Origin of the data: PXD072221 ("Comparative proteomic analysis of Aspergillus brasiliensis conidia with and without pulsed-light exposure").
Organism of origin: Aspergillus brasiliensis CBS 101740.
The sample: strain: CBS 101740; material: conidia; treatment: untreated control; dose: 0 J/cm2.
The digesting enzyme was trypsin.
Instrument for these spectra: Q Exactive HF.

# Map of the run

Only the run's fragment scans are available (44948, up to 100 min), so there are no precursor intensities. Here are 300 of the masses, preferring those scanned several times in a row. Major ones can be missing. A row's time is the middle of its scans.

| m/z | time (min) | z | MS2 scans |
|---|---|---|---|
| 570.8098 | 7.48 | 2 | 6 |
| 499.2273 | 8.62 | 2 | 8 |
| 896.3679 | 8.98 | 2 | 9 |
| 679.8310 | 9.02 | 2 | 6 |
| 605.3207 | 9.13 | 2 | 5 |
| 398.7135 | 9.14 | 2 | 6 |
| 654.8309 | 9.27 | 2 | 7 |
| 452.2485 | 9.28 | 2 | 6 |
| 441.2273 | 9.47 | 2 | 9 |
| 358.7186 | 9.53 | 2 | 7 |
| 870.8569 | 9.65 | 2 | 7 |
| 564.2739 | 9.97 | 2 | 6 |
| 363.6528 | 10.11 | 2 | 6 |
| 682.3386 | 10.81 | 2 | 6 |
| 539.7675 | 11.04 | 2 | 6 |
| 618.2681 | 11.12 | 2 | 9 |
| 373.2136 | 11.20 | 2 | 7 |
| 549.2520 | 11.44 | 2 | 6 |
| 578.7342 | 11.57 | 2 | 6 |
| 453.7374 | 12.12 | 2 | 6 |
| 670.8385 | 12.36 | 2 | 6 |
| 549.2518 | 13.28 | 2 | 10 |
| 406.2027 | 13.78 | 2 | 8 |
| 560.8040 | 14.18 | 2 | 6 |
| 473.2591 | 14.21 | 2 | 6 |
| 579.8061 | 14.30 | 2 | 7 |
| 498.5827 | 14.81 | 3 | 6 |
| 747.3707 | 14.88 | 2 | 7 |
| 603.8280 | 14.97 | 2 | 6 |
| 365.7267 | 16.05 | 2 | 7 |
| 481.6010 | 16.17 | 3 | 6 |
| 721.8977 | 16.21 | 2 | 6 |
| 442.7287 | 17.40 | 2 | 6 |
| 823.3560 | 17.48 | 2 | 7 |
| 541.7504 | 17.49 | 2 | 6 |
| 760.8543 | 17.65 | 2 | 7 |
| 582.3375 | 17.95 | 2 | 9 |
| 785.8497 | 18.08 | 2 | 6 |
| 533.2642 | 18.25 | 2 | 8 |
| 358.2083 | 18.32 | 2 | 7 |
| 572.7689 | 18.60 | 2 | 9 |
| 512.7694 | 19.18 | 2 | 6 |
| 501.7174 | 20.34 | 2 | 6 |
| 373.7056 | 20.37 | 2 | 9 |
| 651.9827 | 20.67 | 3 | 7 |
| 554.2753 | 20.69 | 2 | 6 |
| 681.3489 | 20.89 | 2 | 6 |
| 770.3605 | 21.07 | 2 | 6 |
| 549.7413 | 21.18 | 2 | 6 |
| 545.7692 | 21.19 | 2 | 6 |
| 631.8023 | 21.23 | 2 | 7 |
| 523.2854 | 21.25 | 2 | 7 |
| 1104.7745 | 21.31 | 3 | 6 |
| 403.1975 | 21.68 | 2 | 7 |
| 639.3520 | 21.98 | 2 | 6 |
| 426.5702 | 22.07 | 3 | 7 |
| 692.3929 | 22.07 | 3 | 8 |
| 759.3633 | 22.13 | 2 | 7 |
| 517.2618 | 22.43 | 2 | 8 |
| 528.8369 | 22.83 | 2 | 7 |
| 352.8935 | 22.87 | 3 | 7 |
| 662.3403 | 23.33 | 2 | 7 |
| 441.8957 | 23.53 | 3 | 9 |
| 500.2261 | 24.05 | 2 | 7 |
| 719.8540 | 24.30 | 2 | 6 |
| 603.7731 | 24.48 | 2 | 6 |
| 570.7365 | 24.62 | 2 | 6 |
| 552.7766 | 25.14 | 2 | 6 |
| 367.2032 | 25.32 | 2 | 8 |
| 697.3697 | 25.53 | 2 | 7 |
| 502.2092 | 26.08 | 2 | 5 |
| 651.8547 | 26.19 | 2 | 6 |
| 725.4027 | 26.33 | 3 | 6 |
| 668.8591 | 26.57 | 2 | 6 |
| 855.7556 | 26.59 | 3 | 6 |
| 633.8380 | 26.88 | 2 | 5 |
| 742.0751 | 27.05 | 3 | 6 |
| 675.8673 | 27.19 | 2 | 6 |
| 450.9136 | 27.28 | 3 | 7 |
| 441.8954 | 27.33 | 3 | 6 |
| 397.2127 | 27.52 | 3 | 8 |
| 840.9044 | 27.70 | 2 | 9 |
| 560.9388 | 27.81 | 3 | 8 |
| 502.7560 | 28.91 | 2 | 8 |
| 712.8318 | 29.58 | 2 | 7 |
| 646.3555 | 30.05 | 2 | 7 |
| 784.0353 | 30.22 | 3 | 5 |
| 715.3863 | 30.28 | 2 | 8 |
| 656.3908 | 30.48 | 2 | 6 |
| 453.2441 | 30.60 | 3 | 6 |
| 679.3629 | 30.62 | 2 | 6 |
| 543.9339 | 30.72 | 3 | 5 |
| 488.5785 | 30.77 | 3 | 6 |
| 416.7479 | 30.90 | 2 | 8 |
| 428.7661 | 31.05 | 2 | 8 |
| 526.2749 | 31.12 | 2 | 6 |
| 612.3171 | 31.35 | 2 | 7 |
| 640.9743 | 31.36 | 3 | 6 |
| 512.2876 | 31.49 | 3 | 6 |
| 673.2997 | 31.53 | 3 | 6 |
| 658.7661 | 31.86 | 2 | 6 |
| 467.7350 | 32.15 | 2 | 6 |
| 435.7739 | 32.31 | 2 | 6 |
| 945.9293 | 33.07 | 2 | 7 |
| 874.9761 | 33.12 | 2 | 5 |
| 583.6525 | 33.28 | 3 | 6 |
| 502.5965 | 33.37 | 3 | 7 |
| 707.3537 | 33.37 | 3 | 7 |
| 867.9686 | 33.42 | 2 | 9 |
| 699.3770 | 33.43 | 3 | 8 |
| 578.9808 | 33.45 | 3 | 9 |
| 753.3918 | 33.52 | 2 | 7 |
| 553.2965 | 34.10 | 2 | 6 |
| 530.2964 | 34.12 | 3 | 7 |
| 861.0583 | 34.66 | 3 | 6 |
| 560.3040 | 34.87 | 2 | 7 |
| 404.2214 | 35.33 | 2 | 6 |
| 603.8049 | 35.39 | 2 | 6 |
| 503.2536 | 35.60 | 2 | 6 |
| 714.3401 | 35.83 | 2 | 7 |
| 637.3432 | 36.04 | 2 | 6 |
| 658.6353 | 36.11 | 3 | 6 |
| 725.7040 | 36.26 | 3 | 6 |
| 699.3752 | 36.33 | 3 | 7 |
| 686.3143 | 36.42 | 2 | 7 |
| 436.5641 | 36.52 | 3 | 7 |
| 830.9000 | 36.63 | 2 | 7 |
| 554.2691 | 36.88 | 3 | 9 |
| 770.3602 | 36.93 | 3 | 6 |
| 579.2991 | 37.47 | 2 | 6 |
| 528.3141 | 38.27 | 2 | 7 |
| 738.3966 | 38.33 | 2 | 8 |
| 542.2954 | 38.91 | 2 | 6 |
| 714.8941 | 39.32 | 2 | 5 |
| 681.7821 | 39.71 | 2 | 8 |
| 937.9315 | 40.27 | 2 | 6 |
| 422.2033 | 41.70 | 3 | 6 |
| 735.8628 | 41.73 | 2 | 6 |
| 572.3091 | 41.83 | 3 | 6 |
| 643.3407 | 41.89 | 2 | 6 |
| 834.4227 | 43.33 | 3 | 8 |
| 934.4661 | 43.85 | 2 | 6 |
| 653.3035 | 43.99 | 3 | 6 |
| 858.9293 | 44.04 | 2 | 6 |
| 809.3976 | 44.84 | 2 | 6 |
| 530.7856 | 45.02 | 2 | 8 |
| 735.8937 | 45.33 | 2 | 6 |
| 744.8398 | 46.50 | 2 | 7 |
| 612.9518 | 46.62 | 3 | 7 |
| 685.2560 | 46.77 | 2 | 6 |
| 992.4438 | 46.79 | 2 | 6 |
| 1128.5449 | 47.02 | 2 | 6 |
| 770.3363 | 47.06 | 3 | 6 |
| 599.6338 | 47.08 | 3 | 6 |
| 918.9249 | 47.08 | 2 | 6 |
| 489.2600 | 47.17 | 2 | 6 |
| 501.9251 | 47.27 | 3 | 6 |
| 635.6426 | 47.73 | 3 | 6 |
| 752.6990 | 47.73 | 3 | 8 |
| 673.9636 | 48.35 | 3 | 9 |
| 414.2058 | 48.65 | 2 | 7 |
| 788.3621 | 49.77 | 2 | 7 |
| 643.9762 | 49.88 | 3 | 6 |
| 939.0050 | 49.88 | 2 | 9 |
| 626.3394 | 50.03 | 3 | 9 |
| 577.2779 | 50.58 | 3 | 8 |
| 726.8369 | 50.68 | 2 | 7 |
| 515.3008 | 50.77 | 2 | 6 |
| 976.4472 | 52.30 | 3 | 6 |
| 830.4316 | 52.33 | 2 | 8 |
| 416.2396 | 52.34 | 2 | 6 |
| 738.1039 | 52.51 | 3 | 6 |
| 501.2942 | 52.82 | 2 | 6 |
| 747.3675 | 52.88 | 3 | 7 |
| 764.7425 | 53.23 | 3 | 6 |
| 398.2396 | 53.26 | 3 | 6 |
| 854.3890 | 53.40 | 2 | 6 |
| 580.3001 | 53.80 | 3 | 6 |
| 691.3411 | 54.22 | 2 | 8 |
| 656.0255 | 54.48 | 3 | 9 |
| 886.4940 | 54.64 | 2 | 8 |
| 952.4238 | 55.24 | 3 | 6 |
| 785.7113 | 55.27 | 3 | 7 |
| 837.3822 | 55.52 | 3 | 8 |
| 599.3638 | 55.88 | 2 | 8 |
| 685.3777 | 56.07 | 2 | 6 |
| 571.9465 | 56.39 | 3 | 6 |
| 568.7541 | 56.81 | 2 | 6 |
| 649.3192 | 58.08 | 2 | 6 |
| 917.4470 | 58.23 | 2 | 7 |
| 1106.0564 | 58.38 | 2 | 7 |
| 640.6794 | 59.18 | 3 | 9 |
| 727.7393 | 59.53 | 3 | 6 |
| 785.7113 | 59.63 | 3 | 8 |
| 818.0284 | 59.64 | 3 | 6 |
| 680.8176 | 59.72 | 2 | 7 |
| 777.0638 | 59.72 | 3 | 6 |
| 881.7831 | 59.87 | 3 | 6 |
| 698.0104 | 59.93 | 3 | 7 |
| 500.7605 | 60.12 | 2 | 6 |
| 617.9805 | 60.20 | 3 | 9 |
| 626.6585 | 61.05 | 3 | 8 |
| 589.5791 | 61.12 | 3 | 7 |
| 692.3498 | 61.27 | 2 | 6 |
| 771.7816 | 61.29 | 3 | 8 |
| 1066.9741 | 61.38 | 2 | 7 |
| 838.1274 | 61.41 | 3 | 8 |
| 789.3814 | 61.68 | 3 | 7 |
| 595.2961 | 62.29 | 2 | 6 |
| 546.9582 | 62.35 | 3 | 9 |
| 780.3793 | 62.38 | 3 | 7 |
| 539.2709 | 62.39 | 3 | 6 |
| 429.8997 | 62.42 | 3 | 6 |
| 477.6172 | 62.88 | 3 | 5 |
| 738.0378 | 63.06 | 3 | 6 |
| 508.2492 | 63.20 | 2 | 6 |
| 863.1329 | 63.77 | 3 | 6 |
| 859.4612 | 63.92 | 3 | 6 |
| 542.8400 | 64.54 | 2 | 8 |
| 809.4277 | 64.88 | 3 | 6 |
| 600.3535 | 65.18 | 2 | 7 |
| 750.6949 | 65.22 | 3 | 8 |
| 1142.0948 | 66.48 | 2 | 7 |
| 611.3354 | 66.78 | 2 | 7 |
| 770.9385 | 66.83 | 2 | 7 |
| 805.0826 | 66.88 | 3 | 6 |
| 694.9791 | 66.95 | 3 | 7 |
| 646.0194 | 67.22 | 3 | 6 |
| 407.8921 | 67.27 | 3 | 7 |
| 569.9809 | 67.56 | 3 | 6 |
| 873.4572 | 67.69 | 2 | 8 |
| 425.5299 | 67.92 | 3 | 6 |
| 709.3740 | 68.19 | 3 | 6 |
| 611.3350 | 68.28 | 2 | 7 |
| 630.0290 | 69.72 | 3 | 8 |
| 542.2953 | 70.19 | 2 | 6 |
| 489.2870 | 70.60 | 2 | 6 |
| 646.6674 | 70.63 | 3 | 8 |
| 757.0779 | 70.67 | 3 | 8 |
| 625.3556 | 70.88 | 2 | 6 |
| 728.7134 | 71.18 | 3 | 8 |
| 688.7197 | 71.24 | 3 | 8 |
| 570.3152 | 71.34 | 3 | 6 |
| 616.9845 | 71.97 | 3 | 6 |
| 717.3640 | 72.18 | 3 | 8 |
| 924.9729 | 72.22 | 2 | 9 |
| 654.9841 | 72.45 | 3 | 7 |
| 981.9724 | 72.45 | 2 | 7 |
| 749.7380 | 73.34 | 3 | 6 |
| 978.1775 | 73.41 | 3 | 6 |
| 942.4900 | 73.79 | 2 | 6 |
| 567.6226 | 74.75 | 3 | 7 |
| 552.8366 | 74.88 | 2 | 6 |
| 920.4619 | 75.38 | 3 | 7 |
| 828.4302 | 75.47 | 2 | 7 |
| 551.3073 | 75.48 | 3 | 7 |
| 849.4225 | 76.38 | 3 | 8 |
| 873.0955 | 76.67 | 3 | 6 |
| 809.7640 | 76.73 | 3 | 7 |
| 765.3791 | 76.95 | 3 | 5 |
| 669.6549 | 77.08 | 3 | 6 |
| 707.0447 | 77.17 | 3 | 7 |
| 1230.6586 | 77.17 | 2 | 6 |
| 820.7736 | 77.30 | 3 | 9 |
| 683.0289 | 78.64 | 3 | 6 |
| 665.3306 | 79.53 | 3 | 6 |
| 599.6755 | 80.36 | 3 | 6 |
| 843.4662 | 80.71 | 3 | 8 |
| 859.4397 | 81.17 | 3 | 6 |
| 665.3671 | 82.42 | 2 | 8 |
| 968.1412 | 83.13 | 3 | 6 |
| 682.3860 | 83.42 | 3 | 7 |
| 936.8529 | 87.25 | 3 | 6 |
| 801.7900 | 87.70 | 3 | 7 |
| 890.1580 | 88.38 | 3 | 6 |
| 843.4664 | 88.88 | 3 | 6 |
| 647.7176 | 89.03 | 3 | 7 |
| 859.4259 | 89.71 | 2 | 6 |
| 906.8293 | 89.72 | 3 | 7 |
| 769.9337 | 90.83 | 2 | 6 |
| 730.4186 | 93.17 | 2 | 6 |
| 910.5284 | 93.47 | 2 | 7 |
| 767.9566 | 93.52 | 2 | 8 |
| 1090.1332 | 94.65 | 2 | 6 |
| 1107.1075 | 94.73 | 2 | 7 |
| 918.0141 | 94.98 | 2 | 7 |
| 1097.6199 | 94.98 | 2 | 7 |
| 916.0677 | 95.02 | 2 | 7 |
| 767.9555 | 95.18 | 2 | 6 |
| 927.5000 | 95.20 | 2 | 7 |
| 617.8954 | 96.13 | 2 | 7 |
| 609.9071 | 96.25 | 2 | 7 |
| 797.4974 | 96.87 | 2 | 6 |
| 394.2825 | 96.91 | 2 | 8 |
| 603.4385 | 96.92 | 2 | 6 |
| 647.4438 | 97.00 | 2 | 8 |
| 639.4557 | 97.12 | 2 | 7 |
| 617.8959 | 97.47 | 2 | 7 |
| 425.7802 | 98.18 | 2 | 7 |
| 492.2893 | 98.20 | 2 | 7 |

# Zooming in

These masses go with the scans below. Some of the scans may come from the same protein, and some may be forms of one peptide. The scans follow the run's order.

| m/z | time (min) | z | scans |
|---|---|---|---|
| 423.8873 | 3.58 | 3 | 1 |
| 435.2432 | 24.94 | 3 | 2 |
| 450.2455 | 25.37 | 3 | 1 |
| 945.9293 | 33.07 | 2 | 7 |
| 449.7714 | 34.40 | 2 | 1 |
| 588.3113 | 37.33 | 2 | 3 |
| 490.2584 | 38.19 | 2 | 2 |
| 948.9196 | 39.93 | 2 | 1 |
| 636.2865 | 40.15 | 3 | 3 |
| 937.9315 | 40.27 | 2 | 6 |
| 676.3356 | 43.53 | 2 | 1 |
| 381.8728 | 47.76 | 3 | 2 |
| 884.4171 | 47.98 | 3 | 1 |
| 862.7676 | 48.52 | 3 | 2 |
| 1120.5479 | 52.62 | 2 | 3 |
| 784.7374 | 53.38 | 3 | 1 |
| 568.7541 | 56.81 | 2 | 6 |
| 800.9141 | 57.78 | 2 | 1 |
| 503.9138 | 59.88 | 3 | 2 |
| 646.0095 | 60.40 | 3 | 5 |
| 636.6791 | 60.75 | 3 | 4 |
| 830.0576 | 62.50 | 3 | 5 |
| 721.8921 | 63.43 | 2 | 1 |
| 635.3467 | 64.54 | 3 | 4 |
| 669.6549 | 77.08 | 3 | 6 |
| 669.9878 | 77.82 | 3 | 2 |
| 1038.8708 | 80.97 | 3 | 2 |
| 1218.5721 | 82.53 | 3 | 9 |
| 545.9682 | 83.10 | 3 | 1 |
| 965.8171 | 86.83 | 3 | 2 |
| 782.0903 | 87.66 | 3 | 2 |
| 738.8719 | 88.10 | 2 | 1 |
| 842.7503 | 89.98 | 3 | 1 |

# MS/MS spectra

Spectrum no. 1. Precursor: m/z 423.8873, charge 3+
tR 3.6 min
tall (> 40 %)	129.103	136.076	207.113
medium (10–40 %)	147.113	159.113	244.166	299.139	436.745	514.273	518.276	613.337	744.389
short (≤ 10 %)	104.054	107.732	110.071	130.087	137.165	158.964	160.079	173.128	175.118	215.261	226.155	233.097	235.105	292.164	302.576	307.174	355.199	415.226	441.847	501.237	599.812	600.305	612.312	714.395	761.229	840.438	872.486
Possible identities:
  AYYKENKEPK | 99%
Labelled peaks: 129.103 [y1-H2O]; 130.087 [y1-NH3]; 136.076 [Imm-Y]; 147.113 [y1]; 207.113 [a2]; 226.155 [y2-H2O]; 235.105 [b2]; 244.166 [y2]; 292.164 [internal YK]; 355.199 [y3-H2O]; 436.745 [y7++]; 518.276 [y8++]; 599.812 [y9++]; 744.389 [y6]; 872.486 [y7]

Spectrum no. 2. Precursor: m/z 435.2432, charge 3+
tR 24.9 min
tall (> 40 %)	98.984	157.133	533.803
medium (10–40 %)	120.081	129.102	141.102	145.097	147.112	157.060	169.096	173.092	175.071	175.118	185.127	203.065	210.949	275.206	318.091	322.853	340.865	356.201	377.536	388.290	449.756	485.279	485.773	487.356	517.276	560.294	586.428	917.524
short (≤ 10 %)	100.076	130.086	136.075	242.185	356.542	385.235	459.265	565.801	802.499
Possible identities:
  AISDDSEVVLKK | 99%
Labelled peaks: 129.102 [y1-H2O]; 130.086 [y1-NH3]; 147.112 [y1]; 157.133 [a2]; 185.127 [b2]; 275.206 [y2]; 318.091 [internal SDD]; 388.290 [y3]; 459.265 [y8++]; 487.356 [y4]; 560.294 [y10++]; 586.428 [y5]; 802.499 [y7]; 917.524 [y8]

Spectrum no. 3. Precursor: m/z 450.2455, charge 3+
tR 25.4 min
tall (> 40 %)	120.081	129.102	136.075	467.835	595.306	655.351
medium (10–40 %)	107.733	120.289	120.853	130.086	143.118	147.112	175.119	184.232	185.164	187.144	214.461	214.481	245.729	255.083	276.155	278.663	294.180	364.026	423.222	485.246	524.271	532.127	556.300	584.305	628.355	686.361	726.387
Possible identities:
  VNRDVAVATFEK | 99%
Labelled peaks: 120.081 [Imm-F]; 129.102 [y1-H2O]; 130.086 [y1-NH3]; 147.112 [y1]; 276.155 [y2]; 423.222 [y3]; 485.246 [b4]; 524.271 [y4]; 595.306 [y5]; 655.351 [b6]

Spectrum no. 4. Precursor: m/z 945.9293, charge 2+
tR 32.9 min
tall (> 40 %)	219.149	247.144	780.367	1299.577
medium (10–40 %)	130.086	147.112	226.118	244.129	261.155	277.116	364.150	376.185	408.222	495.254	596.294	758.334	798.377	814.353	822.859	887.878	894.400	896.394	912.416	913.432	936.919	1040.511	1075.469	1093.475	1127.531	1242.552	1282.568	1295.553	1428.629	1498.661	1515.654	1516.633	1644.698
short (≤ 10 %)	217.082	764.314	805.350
Possible identities:
  VFESEGDSKNW[+15.9949]TSFNK | 90%
Labelled peaks: 130.086 [y1-NH3]; 147.112 [y1]; 217.082 [internal ES]; 219.149 [a2]; 244.129 [y2-NH3]; 247.144 [b2]; 261.155 [y2]; 277.116 [internal FE]; 364.150 [internal FES]; 376.185 [b3]; 408.222 [y3]; 495.254 [y4]; 596.294 [y5]; 758.334 [y13++]; 764.314 [b7]; 780.367 [y6-H2O]; 798.377 [y6]; 814.353 [y14-NH3++]; 822.859 [y14++]; 887.878 [y15-NH3++]; 894.400 [y7-H2O]; 896.394 [y15++]; 912.416 [y7]; 936.919 [precursor-H2O++]; 1040.511 [y8]; 1075.469 [b10-H2O]; 1093.475 [b10]; 1127.531 [y9]; 1242.552 [y10]; 1282.568 [y11-NH3]; 1295.553 [b11]; 1299.577 [y11]; 1428.629 [y12]; 1498.661 [y13-NH3]; 1515.654 [y13]; 1644.698 [y14]

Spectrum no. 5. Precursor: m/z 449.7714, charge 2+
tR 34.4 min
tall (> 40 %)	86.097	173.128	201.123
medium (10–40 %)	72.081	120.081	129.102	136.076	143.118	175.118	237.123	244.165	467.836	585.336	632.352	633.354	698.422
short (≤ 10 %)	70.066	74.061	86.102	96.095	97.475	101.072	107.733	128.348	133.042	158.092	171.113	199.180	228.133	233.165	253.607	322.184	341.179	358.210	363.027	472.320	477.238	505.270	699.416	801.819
Possible identities:
  SLLGAVNPK | 95%
Labelled peaks: 70.066 [Imm-P]; 72.081 [Imm-V]; 86.097 [Imm-L/I]; 129.102 [y1-H2O]; 143.118 [internal LG-CO]; 171.113 [internal LG]; 173.128 [a2]; 201.123 [b2]; 228.133 [internal GAV]; 244.165 [y2]; 341.179 [y3-NH3]; 358.210 [y3]; 585.336 [y6]; 698.422 [y7]

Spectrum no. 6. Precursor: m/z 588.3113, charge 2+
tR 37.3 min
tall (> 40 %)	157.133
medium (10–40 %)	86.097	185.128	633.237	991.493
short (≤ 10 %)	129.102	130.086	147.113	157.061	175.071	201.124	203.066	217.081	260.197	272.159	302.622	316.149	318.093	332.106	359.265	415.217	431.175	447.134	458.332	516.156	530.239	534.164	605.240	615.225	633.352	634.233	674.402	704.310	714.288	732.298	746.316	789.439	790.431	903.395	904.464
Against scan 2, this peptide measures about 128.10 Da lighter. The peaks in common include that scan's b2 and y1. Moved by the same mass: that scan's y3 to 260.197 (y2 here), y4 to 359.265 (y3 here), y5 to 458.332 (y4 here), y7 to 674.402 (y6 here), y8 to 789.439 (y7 here).
Possible identities:
  AISDDSEVVLK | 99%
Labelled peaks: 86.097 [Imm-L/I]; 129.102 [y1-H2O]; 130.086 [y1-NH3]; 147.113 [y1]; 157.133 [a2]; 175.071 [internal SD-CO]; 185.128 [b2]; 201.124 [internal IS]; 203.066 [internal SD]; 217.081 [internal SE]; 260.197 [y2]; 272.159 [b3]; 316.149 [internal ISD]; 318.093 [internal SDD]; 332.106 [internal DSE]; 359.265 [y3]; 415.217 [internal SEVV]; 431.175 [internal ISDD]; 447.134 [internal DDSE]; 458.332 [y4]; 674.402 [y6]; 789.439 [y7]; 904.464 [y8]; 991.493 [y9]

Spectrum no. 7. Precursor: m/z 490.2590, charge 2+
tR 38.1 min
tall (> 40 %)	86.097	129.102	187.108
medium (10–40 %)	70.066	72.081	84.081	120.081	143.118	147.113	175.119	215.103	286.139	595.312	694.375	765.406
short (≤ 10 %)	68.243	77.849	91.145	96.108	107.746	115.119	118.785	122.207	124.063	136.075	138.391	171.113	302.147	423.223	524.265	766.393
Compared with scan 3, the neutral mass is about 369.21 Da lighter. Recurring here: scan 3's y1, y3, y4 and y5. Moved by the same mass: scan 3's b6 to 286.139 (b3 here).
Possible identities:
  DVAVATFEK | 99%
Labelled peaks: 72.081 [Imm-V]; 84.081 [Imm-K-NH3]; 120.081 [Imm-F]; 129.102 [y1-H2O]; 143.118 [internal VA-CO]; 147.113 [y1]; 171.113 [internal VA]; 187.108 [a2]; 215.103 [b2]; 286.139 [b3]; 423.223 [y3]; 524.265 [y4]; 595.312 [y5]; 694.375 [y6]; 765.406 [y7]

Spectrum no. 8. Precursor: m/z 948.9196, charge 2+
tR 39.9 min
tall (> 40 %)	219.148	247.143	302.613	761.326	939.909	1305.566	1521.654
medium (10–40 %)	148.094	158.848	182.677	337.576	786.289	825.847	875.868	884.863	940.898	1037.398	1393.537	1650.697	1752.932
Possible identities:
  VFESEGDSKNWTSFNK + a sodium ion in place of a proton (+21.982 Da) (site open) | 40%
Labelled peaks: 219.148 [a2]; 247.143 [b2]; 761.326 [y13++]; 786.289 [b7]; 825.847 [y14++]; 875.868 [b15++]; 939.909 [precursor-H2O++]; 1305.566 [y11]; 1521.654 [y13]; 1650.697 [y14]

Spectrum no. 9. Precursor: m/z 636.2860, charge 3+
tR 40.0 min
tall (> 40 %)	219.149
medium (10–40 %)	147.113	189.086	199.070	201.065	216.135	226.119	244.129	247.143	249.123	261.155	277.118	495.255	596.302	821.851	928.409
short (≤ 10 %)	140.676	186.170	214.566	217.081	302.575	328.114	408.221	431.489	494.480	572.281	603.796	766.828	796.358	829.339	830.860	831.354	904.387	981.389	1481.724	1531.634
Compared with scan 4, the neutral mass is about 15.99 Da heavier. The peaks in common include scan 4's b2, y1, y2, y3, y4 and y5. Shifted by that mass, divided by the ion's charge: scan 4's y7 to 928.409, y14++ to 830.860, y15++ to 904.387.
Possible identities:
  VFESEGDSKNW[+31.9898]TSFNK | 90%
Labelled peaks: 147.113 [y1]; 189.086 [internal TS]; 199.070 [internal ES-H2O]; 216.135 [internal SK]; 217.081 [internal ES]; 219.149 [a2]; 244.129 [y2-NH3]; 247.143 [b2]; 249.123 [internal FE-CO]; 261.155 [y2]; 277.118 [internal FE]; 408.221 [y3]; 495.255 [y4]; 572.281 [y9++]; 596.302 [y5]; 796.358 [y6-H2O]; 821.851 [y14-H2O++]; 830.860 [y14++]; 904.387 [y15++]; 928.409 [y7]

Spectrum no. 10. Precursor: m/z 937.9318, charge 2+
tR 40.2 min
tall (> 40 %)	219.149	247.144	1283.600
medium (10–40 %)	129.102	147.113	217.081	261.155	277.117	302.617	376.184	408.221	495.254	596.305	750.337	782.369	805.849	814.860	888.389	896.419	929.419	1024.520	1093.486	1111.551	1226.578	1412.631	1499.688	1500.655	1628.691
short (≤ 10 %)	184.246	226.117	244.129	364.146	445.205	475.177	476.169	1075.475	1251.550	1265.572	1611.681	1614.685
Compared with scan 4, the neutral mass is about 16.00 Da lighter. The peaks in common include that scan's b2, b3, b10, y1, y2, y3, y4 and y5. Moved by the same mass: scan 4's y6 to 782.369, y7 to 896.419, y8 to 1024.520, y9 to 1111.551, y10 to 1226.578.
Possible identities:
  VFESEGDSKNWTSFNK | 99%
Labelled peaks: 129.102 [y1-H2O]; 147.113 [y1]; 217.081 [internal ES]; 219.149 [a2]; 244.129 [y2-NH3]; 247.144 [b2]; 261.155 [y2]; 277.117 [internal FE]; 364.146 [internal FES]; 376.184 [b3]; 408.221 [y3]; 445.205 [b4-H2O]; 495.254 [y4]; 596.305 [y5]; 750.337 [y13++]; 782.369 [y6]; 805.849 [y14-H2O++]; 814.860 [y14++]; 888.389 [y15++]; 896.419 [y7]; 929.419 [precursor-NH3++]; 1024.520 [y8]; 1075.475 [b10-H2O]; 1093.486 [b10]; 1111.551 [y9]; 1226.578 [y10]; 1265.572 [y11-H2O]; 1283.600 [y11]; 1412.631 [y12]; 1499.688 [y13]; 1611.681 [y14-NH3]; 1614.685 [b14]; 1628.691 [y14]

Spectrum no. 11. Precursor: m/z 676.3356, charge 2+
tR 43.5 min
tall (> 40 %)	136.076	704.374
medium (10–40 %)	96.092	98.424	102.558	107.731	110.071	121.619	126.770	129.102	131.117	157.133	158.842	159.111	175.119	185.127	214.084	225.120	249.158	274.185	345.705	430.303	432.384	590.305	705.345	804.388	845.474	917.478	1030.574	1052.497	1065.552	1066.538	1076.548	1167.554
Possible identities:
  IADGYQPGVFER | 90%
Labelled peaks: 136.076 [Imm-Y]; 157.133 [a2]; 175.119 [y1]; 185.127 [b2]; 590.305 [y5-NH3]; 704.374 [y6]; 1052.497 [y9]; 1167.554 [y10]

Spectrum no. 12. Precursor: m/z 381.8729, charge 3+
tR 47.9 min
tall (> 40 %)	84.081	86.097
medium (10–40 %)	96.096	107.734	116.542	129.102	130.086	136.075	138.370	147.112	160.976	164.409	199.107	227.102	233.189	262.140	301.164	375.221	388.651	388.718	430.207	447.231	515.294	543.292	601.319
Possible identities:
  KWDIPELDK | 99%
Labelled peaks: 84.081 [Imm-K-NH3]; 86.097 [Imm-L/I]; 129.102 [y1-H2O]; 130.086 [y1-NH3]; 147.112 [y1]; 199.107 [internal PE-CO]; 227.102 [internal PE]; 262.140 [y2]; 301.164 [y5++]; 375.221 [y3]; 430.207 [b3]; 515.294 [a4]; 543.292 [b4]; 601.319 [y5]

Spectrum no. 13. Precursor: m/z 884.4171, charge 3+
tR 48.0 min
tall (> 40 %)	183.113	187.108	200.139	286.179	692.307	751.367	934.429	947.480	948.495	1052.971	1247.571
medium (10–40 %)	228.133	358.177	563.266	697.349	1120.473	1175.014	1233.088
Possible identities:
  SVVATSPDKVQEC[+57.0215]QWELEADTEK with an M+2 precursor | 90%
Labelled peaks: 187.108 [b2]; 286.179 [b3]; 563.266 [y5]; 692.307 [y6]; 697.349 [internal PDKVQE]; 934.429 [y8]; 1052.971 [y17++]

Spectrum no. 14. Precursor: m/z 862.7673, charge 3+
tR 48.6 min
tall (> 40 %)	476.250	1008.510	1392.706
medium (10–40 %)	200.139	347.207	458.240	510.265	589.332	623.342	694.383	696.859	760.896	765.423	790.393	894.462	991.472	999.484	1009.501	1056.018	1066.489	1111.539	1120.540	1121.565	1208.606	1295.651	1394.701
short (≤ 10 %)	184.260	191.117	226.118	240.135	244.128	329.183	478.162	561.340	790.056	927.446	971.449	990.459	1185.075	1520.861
Possible identities:
  FAKEIGSSMDKPSSINEAAITSFR | 99%
Labelled peaks: 191.117 [a2]; 200.139 [internal AK]; 244.128 [internal DK]; 329.183 [internal AKE]; 347.207 [b3]; 458.240 [b4-H2O]; 476.250 [b4]; 510.265 [y4]; 561.340 [a5]; 589.332 [b5]; 623.342 [y5]; 694.383 [y6]; 696.859 [y13++]; 760.896 [y14++]; 765.423 [y7]; 790.056 [y22+++]; 790.393 [y22+++ isotope]; 894.462 [y8]; 927.446 [y17++]; 990.459 [y19-H2O++]; 991.472 [y9-NH3]; 999.484 [y19++]; 1008.510 [y9]; 1056.018 [y20++]; 1066.489 [b10]; 1111.539 [y21-H2O++]; 1120.540 [y21++]; 1208.606 [y11]; 1295.651 [y12]; 1392.706 [y13]

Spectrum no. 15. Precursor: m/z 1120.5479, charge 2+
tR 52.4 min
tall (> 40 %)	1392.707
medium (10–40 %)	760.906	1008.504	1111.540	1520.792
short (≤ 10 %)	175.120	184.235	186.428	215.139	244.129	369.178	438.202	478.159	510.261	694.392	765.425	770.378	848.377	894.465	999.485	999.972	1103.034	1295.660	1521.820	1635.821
Against scan 14, this peptide measures about 346.20 Da lighter. The peaks in common include that scan's y6, y7, y8, y9, y12, y13, y14++ and y19++.
Possible identities:
  EIGSSMDKPSSINEAAITSFR | 99%
Labelled peaks: 175.120 [y1]; 215.139 [a2]; 244.129 [internal DK]; 369.178 [b4-H2O]; 510.261 [y4]; 694.392 [y6]; 760.906 [y14++]; 765.425 [y7]; 848.377 [b8]; 894.465 [y8]; 999.485 [y19++]; 1008.504 [y9]; 1111.540 [precursor-H2O++]; 1295.660 [y12]; 1392.707 [y13]; 1520.792 [y14]; 1635.821 [y15]

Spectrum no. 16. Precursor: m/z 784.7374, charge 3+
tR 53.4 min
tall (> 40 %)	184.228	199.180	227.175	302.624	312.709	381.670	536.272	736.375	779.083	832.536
Possible identities:
  LITDLKGKDPDDAFSSIPYEK | 60%
Labelled peaks: 199.180 [a2]; 227.175 [b2]; 536.272 [y4]; 736.375 [y6]

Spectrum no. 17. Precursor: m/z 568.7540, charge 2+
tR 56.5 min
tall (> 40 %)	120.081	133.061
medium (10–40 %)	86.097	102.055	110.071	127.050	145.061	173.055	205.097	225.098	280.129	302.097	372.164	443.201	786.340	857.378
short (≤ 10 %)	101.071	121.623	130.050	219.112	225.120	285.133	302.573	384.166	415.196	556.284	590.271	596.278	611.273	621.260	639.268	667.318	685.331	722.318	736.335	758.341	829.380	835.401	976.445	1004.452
Possible identities:
  GDEISHFAFGG | 99%
Labelled peaks: 86.097 [Imm-L/I]; 102.055 [Imm-E]; 110.071 [Imm-H]; 120.081 [Imm-F]; 133.061 [y2]; 145.061 [a2]; 173.055 [b2]; 205.097 [internal FG]; 219.112 [internal FA]; 225.098 [internal SH]; 280.129 [y3]; 285.133 [internal HF]; 302.097 [b3]; 372.164 [internal SHF]; 443.201 [internal SHFA]; 611.273 [a6]; 621.260 [b6-H2O]; 639.268 [b6]; 722.318 [y7]; 758.341 [a7]; 786.340 [b7]; 829.380 [a8]; 835.401 [y8]; 857.378 [b8]; 976.445 [a9]; 1004.452 [b9]

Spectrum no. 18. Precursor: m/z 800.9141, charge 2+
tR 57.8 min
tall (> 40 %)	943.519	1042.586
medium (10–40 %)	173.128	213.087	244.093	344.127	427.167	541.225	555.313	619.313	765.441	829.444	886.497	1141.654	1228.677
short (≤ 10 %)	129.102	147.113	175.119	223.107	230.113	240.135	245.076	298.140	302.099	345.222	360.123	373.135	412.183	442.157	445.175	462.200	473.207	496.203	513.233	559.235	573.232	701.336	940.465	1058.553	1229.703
Possible identities:
  AGDESVVGPTTELLGR | 99%
Labelled peaks: 175.119 [y1]; 244.093 [b3]; 245.076 [internal DE]; 302.099 [internal GDE]; 345.222 [y3]; 373.135 [b4]; 442.157 [b5-H2O]; 541.225 [b6-H2O]; 559.235 [b6]; 886.497 [y8]; 943.519 [y9]; 1042.586 [y10]; 1141.654 [y11]; 1228.677 [y12]

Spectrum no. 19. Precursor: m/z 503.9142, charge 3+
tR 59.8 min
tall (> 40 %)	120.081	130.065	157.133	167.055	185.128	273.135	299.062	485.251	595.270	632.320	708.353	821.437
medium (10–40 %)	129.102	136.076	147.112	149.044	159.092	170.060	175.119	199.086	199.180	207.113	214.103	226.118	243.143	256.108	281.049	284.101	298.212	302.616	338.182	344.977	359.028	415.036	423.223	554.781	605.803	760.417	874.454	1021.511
Possible identities:
  NWTSFNKFFYR | 99%
Labelled peaks: 120.081 [Imm-F]; 136.076 [Imm-Y]; 159.092 [Imm-W]; 175.119 [y1]; 273.135 [a2]; 284.101 [b2-NH3]; 338.182 [y2]; 485.251 [y3]; 554.781 [y8++]; 632.320 [y4]; 760.417 [y5]; 874.454 [y6]
Probably mixed in: ALLLGDFEK/2 at m/z 503.28, with 147.112 [y1]; 185.128 [b2]; 298.212 [b3]; 423.223 [y3]; 595.270 [y5]; 708.353 [y6]; 821.437 [y7]

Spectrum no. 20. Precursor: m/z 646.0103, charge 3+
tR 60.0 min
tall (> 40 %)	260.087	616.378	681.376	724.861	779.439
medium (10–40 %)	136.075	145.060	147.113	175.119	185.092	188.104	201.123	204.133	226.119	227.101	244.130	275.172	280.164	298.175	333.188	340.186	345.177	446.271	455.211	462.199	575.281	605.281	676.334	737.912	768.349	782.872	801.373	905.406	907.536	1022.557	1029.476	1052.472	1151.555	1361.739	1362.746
Possible identities:
  KW[+31.9898]DIPELDKYGIISAR | 85%
Labelled peaks: 136.075 [Imm-Y]; 175.119 [y1]; 201.123 [internal IS]; 227.101 [internal PE]; 244.130 [internal DK]; 333.188 [y3]; 340.186 [internal IPE]; 446.271 [y4]; 455.211 [internal DIPE]; 462.199 [b3]; 575.281 [b4]; 616.378 [y6]; 681.376 [y12++]; 737.912 [y13++]; 779.439 [y7]; 801.373 [b6]; 907.536 [y8]; 1022.557 [y9]; 1029.476 [b8]; 1361.739 [y12]; 1362.746 [y12 isotope]

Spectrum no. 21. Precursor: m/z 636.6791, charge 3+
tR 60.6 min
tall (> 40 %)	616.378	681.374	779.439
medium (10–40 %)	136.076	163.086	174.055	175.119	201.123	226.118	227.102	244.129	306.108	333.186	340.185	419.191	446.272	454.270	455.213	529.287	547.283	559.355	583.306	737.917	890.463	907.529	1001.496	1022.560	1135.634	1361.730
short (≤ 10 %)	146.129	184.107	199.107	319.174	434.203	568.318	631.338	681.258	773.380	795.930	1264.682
Relative to scan 20, this peptide measures about 27.99 Da lighter. The peaks in common include scan 20's y4, y6, y7, y8, y9, y12, y12++ and y13++. Moved by the same mass: that scan's b3 to 434.203, b4 to 547.283, b6 to 773.380, b8 to 1001.496.
Possible identities:
  KW[+3.9949]DIPELDKYGIISAR | 90%
Labelled peaks: 136.076 [Imm-Y]; 175.119 [y1]; 199.107 [internal PE-CO]; 201.123 [internal IS]; 227.102 [internal PE]; 244.129 [internal DK]; 306.108 [internal W[+3.9949]D]; 319.174 [b2]; 333.186 [y3]; 340.185 [internal IPE]; 419.191 [internal W[+3.9949]DI]; 434.203 [b3]; 446.272 [y4]; 454.270 [y8++]; 455.213 [internal DIPE]; 547.283 [b4]; 559.355 [y5]; 568.318 [y10++]; 583.306 [internal PELDK]; 616.378 [y6]; 681.374 [y12++]; 737.917 [y13++]; 773.380 [b6]; 779.439 [y7]; 890.463 [y15++]; 907.529 [y8]; 1001.496 [b8]; 1022.560 [y9]; 1135.634 [y10]; 1264.682 [y11]; 1361.730 [y12]

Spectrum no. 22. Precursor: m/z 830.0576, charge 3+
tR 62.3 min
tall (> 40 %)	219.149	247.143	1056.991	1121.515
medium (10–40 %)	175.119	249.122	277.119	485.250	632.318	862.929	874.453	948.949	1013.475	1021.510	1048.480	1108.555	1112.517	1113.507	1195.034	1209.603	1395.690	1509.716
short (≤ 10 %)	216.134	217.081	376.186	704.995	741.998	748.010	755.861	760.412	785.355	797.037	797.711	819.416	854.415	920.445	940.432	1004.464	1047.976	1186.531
Relative to scan 10, the neutral mass is about 613.30 Da heavier. The peaks in common include that scan's b2 and b3. Moved by the same mass: scan 10's y1 to 760.412 (y5 here), y2 to 874.453 (y6 here), y4 to 1108.555 (y8 here), y5 to 1209.603 (y9 here), y6 to 1395.690 (y10 here).
Possible identities:
  VFESEGDSKNWTSFNKFFYR | 99%
Labelled peaks: 175.119 [y1]; 216.134 [internal SK]; 217.081 [internal ES]; 219.149 [a2]; 247.143 [b2]; 249.122 [internal FE-CO]; 277.119 [internal FE]; 376.186 [b3]; 485.250 [y3]; 632.318 [y4]; 704.995 [y17+++]; 748.010 [y18+++]; 760.412 [y5]; 797.037 [y19+++]; 819.416 [y12++]; 854.415 [y13-NH3++]; 862.929 [y13++]; 874.453 [y6]; 920.445 [y14++]; 940.432 [y15-NH3++]; 948.949 [y15++]; 1004.464 [y16-H2O++]; 1013.475 [y16++]; 1047.976 [y17-H2O++]; 1048.480 [y17-NH3++]; 1056.991 [y17++]; 1108.555 [y8]; 1112.517 [y18-H2O++]; 1121.515 [y18++]; 1186.531 [y19-NH3++]; 1195.034 [y19++]; 1209.603 [y9]; 1395.690 [y10]; 1509.716 [y11]

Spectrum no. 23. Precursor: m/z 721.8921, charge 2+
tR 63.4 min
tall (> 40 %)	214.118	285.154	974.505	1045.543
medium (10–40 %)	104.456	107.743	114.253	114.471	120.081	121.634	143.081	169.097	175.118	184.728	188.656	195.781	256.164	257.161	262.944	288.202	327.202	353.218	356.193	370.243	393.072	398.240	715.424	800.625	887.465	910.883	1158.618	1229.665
Possible identities:
  AAAALASGDWQLIR | 99%
Labelled peaks: 143.081 [b2]; 175.118 [y1]; 214.118 [b3]; 256.164 [internal AAL]; 257.161 [a4]; 285.154 [b4]; 288.202 [y2]; 327.202 [internal AAAL]; 370.243 [a5]; 398.240 [b5]; 715.424 [y5]; 887.465 [y7]; 974.505 [y8]; 1045.543 [y9]; 1158.618 [y10]; 1229.665 [y11]

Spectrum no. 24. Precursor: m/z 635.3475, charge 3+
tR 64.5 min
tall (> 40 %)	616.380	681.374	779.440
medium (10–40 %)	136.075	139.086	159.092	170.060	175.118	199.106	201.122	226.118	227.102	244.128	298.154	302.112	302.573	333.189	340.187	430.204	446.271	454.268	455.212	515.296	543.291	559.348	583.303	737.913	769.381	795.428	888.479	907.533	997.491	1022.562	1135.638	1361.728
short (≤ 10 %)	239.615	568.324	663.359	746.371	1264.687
Relative to scan 21, the neutral mass is about 3.99 Da lighter. Recurring here: scan 21's y8++, y9, y10, y10++, y11, y12, y12++ and y13++. Moved by the same mass, divided by the ion's charge: scan 21's b3 to 430.204, b4 to 543.291, b6 to 769.381, b8 to 997.491, y15++ to 888.479.
Possible identities:
  KWDIPELDKYGIISAR | 99%
Labelled peaks: 136.075 [Imm-Y]; 159.092 [Imm-W]; 175.118 [y1]; 199.106 [internal PE-CO]; 201.122 [internal IS]; 227.102 [internal PE]; 244.128 [internal DK]; 298.154 [b2-NH3]; 302.112 [internal WD]; 333.189 [y3]; 340.187 [internal IPE]; 430.204 [b3]; 446.271 [y4]; 454.268 [y8++]; 455.212 [internal DIPE]; 515.296 [a4]; 543.291 [b4]; 559.348 [y5]; 568.324 [y10++]; 583.303 [internal PELDK]; 616.380 [y6]; 681.374 [y12++]; 737.913 [y13++]; 746.371 [internal PELDKY]; 769.381 [b6]; 779.440 [y7]; 795.428 [y14++]; 888.479 [y15++]; 907.533 [y8]; 997.491 [b8]; 1022.562 [y9]; 1135.638 [y10]; 1264.687 [y11]; 1361.728 [y12]

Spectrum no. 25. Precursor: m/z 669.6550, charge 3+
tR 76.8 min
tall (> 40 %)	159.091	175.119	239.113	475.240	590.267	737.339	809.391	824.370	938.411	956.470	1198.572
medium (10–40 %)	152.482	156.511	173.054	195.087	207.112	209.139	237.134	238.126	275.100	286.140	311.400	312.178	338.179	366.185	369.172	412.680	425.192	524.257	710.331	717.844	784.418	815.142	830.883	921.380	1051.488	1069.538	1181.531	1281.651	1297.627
Possible identities:
  DGLWTHVFLNSFDYHR | 99%
Labelled peaks: 159.091 [Imm-W]; 173.054 [b2]; 175.119 [y1]; 209.139 [internal HV-CO]; 237.134 [internal HV]; 238.126 [y3++]; 239.113 [internal TH]; 286.140 [b3]; 312.178 [y2]; 338.179 [internal THV]; 369.172 [y5++]; 412.680 [y6++]; 425.192 [internal WTH]; 475.240 [y3]; 590.267 [y4]; 710.331 [b6]; 717.844 [y11++]; 737.339 [y5]; 809.391 [b7]; 824.370 [y6]; 921.380 [y7-NH3]; 938.411 [y7]; 956.470 [b8]; 1051.488 [y8]; 1069.538 [b9]; 1181.531 [y9-NH3]; 1198.572 [y9]; 1297.627 [y10]

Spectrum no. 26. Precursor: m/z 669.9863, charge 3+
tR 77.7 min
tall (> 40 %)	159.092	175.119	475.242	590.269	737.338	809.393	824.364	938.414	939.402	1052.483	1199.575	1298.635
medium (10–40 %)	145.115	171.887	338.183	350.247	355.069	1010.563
Against scan 25, the neutral mass is about 0.99 Da heavier. Recurring here: that scan's b7, y1, y3, y4, y5 and y6. Moved by the same mass: that scan's y7 to 939.402, y8 to 1052.483.
Possible identities:
  DGLWTHVFLN[+0.9840]SFDYHR | 85%
  DGLWTHVFLNSFDYHR with an M+1 precursor | 5%
The extra dalton could be deamidation or an isotope peak.
Labelled peaks (top candidate): 159.092 [Imm-W]; 175.119 [y1]; 338.183 [internal THV]; 475.242 [y3]; 590.269 [y4]; 737.338 [y5]; 809.393 [b7]; 824.364 [y6]; 939.402 [y7]; 1052.483 [y8]

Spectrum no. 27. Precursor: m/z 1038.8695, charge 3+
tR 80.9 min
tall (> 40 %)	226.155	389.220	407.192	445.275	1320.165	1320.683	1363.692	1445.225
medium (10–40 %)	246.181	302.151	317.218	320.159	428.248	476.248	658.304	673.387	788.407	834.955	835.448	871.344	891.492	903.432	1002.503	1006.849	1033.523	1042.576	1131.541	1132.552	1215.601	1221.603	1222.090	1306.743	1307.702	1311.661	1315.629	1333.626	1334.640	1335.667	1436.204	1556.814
Possible identities:
  PKYSPIVQELRDELLW[+15.9949]EVDDLDQAVK | 90%
Labelled peaks: 226.155 [b2]; 246.181 [y2]; 317.218 [y3]; 389.220 [b3]; 428.248 [y4-NH3]; 445.275 [y4]; 476.248 [b4]; 658.304 [y11-H2O++]; 673.387 [y6]; 788.407 [y7]; 834.955 [b14++]; 891.492 [b15++]; 903.432 [y8]; 1002.503 [y9]; 1131.541 [y10]; 1132.552 [y10 isotope]; 1221.603 [b20++]; 1311.661 [y22-NH3++]; 1315.629 [y11-H2O]; 1320.165 [y22++]; 1333.626 [y11]; 1334.640 [y11 isotope]; 1335.667 [b22++]; 1363.692 [y23++]; 1436.204 [y24-H2O++]; 1445.225 [y24++]

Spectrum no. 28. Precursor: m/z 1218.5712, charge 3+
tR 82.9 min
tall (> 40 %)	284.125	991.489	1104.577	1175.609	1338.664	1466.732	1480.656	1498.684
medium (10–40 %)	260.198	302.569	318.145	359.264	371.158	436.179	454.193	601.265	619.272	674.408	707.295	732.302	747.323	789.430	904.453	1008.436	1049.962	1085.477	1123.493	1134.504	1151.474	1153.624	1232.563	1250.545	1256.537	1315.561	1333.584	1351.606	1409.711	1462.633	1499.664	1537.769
Possible identities:
  EIDSPD[+14.0157]DDHIVTFPADSTFAGAYAISDDSEVVLK | 10%
  EIDSPDDD[+14.0157]HIVTFPADSTFAGAYAISDDSEVVLK | 10%
  EIDSPDD[+14.0157]DHIVTFPADSTFAGAYAISDDSEVVLK | 10%
  EID[+14.0157]SPDDDHIVTFPADSTFAGAYAISDDSEVVLK | 10%
Same sequence; the site is what is uncertain.
Labelled peaks (top candidate): 260.198 [y2]; 284.125 [internal PAD]; 359.264 [y3]; 619.272 [internal PADSTF]; 674.408 [y6]; 707.295 [internal PD[+14.0157]DDHI]; 789.430 [y7]; 904.453 [y8]; 991.489 [y9]; 1049.962 [b19-H2O++]; 1085.477 [b20-H2O++]; 1104.577 [y10]; 1123.493 [a10]; 1151.474 [b10]; 1175.609 [y11]; 1250.545 [b11]; 1333.584 [b12-H2O]; 1338.664 [y12]; 1351.606 [b12]; 1409.711 [y13]; 1466.732 [y14]; 1480.656 [b13-H2O]; 1498.684 [b13]; 1537.769 [y15]

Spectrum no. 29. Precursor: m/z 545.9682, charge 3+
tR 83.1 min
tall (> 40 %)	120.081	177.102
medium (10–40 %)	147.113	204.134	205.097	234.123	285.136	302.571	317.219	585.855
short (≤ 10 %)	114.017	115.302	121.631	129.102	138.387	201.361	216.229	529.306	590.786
Possible identities:
  GFNFLFHLETLIGK | 90%
Labelled peaks: 120.081 [Imm-F]; 129.102 [y1-H2O]; 147.113 [y1]; 177.102 [a2]; 204.134 [y2]; 205.097 [b2]; 285.136 [internal FH]; 317.219 [y3]; 529.306 [y9++]; 585.855 [y10++]

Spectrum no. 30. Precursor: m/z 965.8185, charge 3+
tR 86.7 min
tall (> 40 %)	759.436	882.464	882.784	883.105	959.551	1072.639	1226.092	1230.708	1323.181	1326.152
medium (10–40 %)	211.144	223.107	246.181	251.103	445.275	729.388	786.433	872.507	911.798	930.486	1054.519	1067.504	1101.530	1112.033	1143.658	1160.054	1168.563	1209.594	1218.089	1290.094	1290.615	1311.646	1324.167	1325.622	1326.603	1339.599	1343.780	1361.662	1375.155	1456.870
Possible identities:
  YSPIVQELRDELLWEVDDLDQAVK + a sodium ion in place of a proton (+21.982 Da) (site open) | 40%
Labelled peaks: 223.107 [a2]; 246.181 [y2]; 251.103 [b2]; 445.275 [y4]; 930.486 [b8]; 1054.519 [b17++]; 1112.033 [b18++]; 1160.054 [b19-NH3++]; 1168.563 [b19++]; 1209.594 [y20-NH3++]; 1218.089 [y20++]; 1226.092 [b20++]; 1290.094 [b21++]; 1323.181 [y22++]; 1325.622 [b22++]; 1339.599 [y11]; 1375.155 [b23++]

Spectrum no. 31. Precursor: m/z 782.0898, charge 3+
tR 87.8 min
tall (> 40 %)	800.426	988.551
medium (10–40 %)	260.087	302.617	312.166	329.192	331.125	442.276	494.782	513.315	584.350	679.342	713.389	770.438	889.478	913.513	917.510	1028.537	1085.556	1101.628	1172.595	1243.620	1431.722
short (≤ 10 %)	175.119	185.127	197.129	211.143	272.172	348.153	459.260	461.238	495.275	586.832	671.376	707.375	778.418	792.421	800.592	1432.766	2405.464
Possible identities:
  VPIPSYLFALASGDISEAAIGPR | 99%
Labelled peaks: 175.119 [y1]; 185.127 [internal AL]; 197.129 [b2]; 211.143 [internal PI]; 260.087 [internal SGD]; 272.172 [y2]; 312.166 [y3-NH3]; 329.192 [y3]; 331.125 [internal ASGD]; 348.153 [internal PSY]; 442.276 [y4]; 461.238 [internal IPSY]; 513.315 [y5]; 584.350 [y6]; 671.376 [internal PIPSYL]; 679.342 [internal PSYLFA]; 713.389 [y7]; 770.438 [b7]; 800.426 [y8]; 913.513 [y9]; 917.510 [b8]; 988.551 [b9]; 1028.537 [y10]; 1085.556 [y11]; 1101.628 [b10]; 1172.595 [y12]; 1243.620 [y13]

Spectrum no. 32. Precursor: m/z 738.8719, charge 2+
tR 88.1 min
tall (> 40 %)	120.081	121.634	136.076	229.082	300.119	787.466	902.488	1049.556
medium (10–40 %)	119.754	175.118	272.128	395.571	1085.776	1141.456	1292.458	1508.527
Possible identities:
  [+42.0106]-ADAQFDSALDLLR | 99%
Labelled peaks: 120.081 [Imm-F]; 175.118 [y1]; 229.082 [b2]; 272.128 [a3]; 300.119 [b3]; 787.466 [y7]; 902.488 [y8]; 1049.556 [y9]

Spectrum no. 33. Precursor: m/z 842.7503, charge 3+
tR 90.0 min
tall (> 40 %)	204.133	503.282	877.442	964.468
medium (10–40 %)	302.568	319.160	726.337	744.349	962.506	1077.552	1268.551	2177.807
Possible identities:
  ASEGTNALVSALGDYISSWTALDGK | 90%
Labelled peaks: 204.133 [y2]; 319.160 [y3]; 503.282 [y5]; 726.337 [b8-H2O]; 744.349 [b8]; 877.442 [y8]; 964.468 [y9]; 1077.552 [y10]

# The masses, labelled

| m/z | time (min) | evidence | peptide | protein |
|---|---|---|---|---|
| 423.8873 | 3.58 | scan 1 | AYYKENKEPK | Phosphatidylserine decarboxylase (A0A1L9U396) |
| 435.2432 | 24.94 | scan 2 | AISDDSEVVLKK | Phosphatidylserine decarboxylase (A0A1L9U396) |
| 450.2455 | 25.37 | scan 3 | VNRDVAVATFEK | Leukotriene A(4) hydrolase (A0A1L9U763) |
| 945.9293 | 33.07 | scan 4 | VFESEGDSKNW[+15.9949]TSFNK | Phosphatidylserine decarboxylase (A0A1L9U396) |
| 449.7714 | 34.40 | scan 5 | SLLGAVNPK | ER membrane protein complex subunit 1 (A0A1L9ULJ4) |
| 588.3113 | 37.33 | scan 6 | AISDDSEVVLK | Phosphatidylserine decarboxylase (A0A1L9U396) |
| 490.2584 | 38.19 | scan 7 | DVAVATFEK | Leukotriene A(4) hydrolase (A0A1L9U763) |
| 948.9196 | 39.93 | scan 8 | VFESEGDSKNWTSFNK + a sodium ion in place of a proton (+21.982 Da) (site open) (only a guess) | Phosphatidylserine decarboxylase (A0A1L9U396), if the peptide is right |
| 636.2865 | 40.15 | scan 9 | VFESEGDSKNW[+31.9898]TSFNK | Phosphatidylserine decarboxylase (A0A1L9U396) |
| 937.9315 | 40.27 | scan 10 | VFESEGDSKNWTSFNK | Phosphatidylserine decarboxylase (A0A1L9U396) |
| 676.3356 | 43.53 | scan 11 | IADGYQPGVFER | Xylulose kinase (A0A1L9ULA2) |
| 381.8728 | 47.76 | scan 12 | KWDIPELDK | Phosphatidylserine decarboxylase (A0A1L9U396) |
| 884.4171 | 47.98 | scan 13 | SVVATSPDKVQEC[+57.0215]QWELEADTEK with an M+2 precursor | Leukotriene A(4) hydrolase (A0A1L9U763) |
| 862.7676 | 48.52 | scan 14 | FAKEIGSSMDKPSSINEAAITSFR | Phosphatidylserine decarboxylase (A0A1L9U396) |
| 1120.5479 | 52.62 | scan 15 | EIGSSMDKPSSINEAAITSFR | Phosphatidylserine decarboxylase (A0A1L9U396) |
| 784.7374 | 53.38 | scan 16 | LITDLKGKDPDDAFSSIPYEK (uncertain) | Leukotriene A(4) hydrolase (A0A1L9U763), if the peptide is right |
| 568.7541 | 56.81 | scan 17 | GDEISHFAFGG | Phosphatidylserine decarboxylase (A0A1L9U396) |
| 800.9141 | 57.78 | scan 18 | AGDESVVGPTTELLGR | Leukotriene A(4) hydrolase (A0A1L9U763) |
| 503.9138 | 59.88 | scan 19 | NWTSFNKFFYR | Phosphatidylserine decarboxylase (A0A1L9U396) |
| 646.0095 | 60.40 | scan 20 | KW[+31.9898]DIPELDKYGIISAR | Phosphatidylserine decarboxylase (A0A1L9U396) |
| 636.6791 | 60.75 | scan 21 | KW[+3.9949]DIPELDKYGIISAR | Phosphatidylserine decarboxylase (A0A1L9U396) |
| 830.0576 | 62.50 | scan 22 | VFESEGDSKNWTSFNKFFYR | Phosphatidylserine decarboxylase (A0A1L9U396) |
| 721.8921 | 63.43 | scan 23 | AAAALASGDWQLIR | ER membrane protein complex subunit 1 (A0A1L9ULJ4) |
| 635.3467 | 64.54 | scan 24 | KWDIPELDKYGIISAR | Phosphatidylserine decarboxylase (A0A1L9U396) |
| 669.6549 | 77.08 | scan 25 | DGLWTHVFLNSFDYHR | Phosphatidylserine decarboxylase (A0A1L9U396) |
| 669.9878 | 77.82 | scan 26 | DGLWTHVFLN[+0.9840]SFDYHR | Phosphatidylserine decarboxylase (A0A1L9U396) |
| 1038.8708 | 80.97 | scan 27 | PKYSPIVQELRDELLW[+15.9949]EVDDLDQAVK | Phosphatidylserine decarboxylase (A0A1L9U396) |
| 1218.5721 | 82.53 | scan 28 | EIDSPD[+14.0157]DDHIVTFPADSTFAGAYAISDDSEVVLK (only a guess) | Phosphatidylserine decarboxylase (A0A1L9U396), if the peptide is right |
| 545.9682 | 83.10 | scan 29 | GFNFLFHLETLIGK | Leukotriene A(4) hydrolase (A0A1L9U763) |
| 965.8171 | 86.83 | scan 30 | YSPIVQELRDELLWEVDDLDQAVK plus a sodium ion in place of a proton (+21.982 Da), site not determined (only a guess) | Phosphatidylserine decarboxylase (A0A1L9U396), if the peptide is right |
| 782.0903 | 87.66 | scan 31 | VPIPSYLFALASGDISEAAIGPR | Leukotriene A(4) hydrolase (A0A1L9U763) |
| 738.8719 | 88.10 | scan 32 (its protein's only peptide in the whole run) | [+42.0106]-ADAQFDSALDLLR | F-actin-capping protein subunit beta (A0A1L9UTT7) (rests on one peptide) |
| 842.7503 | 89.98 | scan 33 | ASEGTNALVSALGDYISSWTALDGK | ER membrane protein complex subunit 1 (A0A1L9ULJ4) |

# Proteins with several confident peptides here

- Scans 1, 2, 4, 6, 9, 10, 12, 14, 15, 17, 19, 20, 21, 22, 24, 25, 26 and 27: 13 peptides of Phosphatidylserine decarboxylase (ASPBRDRAFT_49221, A0A1L9U396). These scans cover residues 2-27, 31-46, 112-135, 142-161, 191-202, 247-262, 371-381 and 417-426 of its 437 residues. Scans 8, 28 and 30 may belong here too.
- Scans 3, 7, 13, 18, 29 and 31: 6 peptides of Leukotriene A(4) hydrolase (ASPBRDRAFT_200201, A0A1L9U763). These scans cover residues 245-290, 437-450, 595-610 and 627-638 of its 661 residues. Scan 16 may belong here too.
- Scans 5, 23 and 33: 3 peptides of ER membrane protein complex subunit 1 (ASPBRDRAFT_150537, A0A1L9ULJ4). These scans cover residues 64-72, 100-124 and 406-419 of its 947 residues.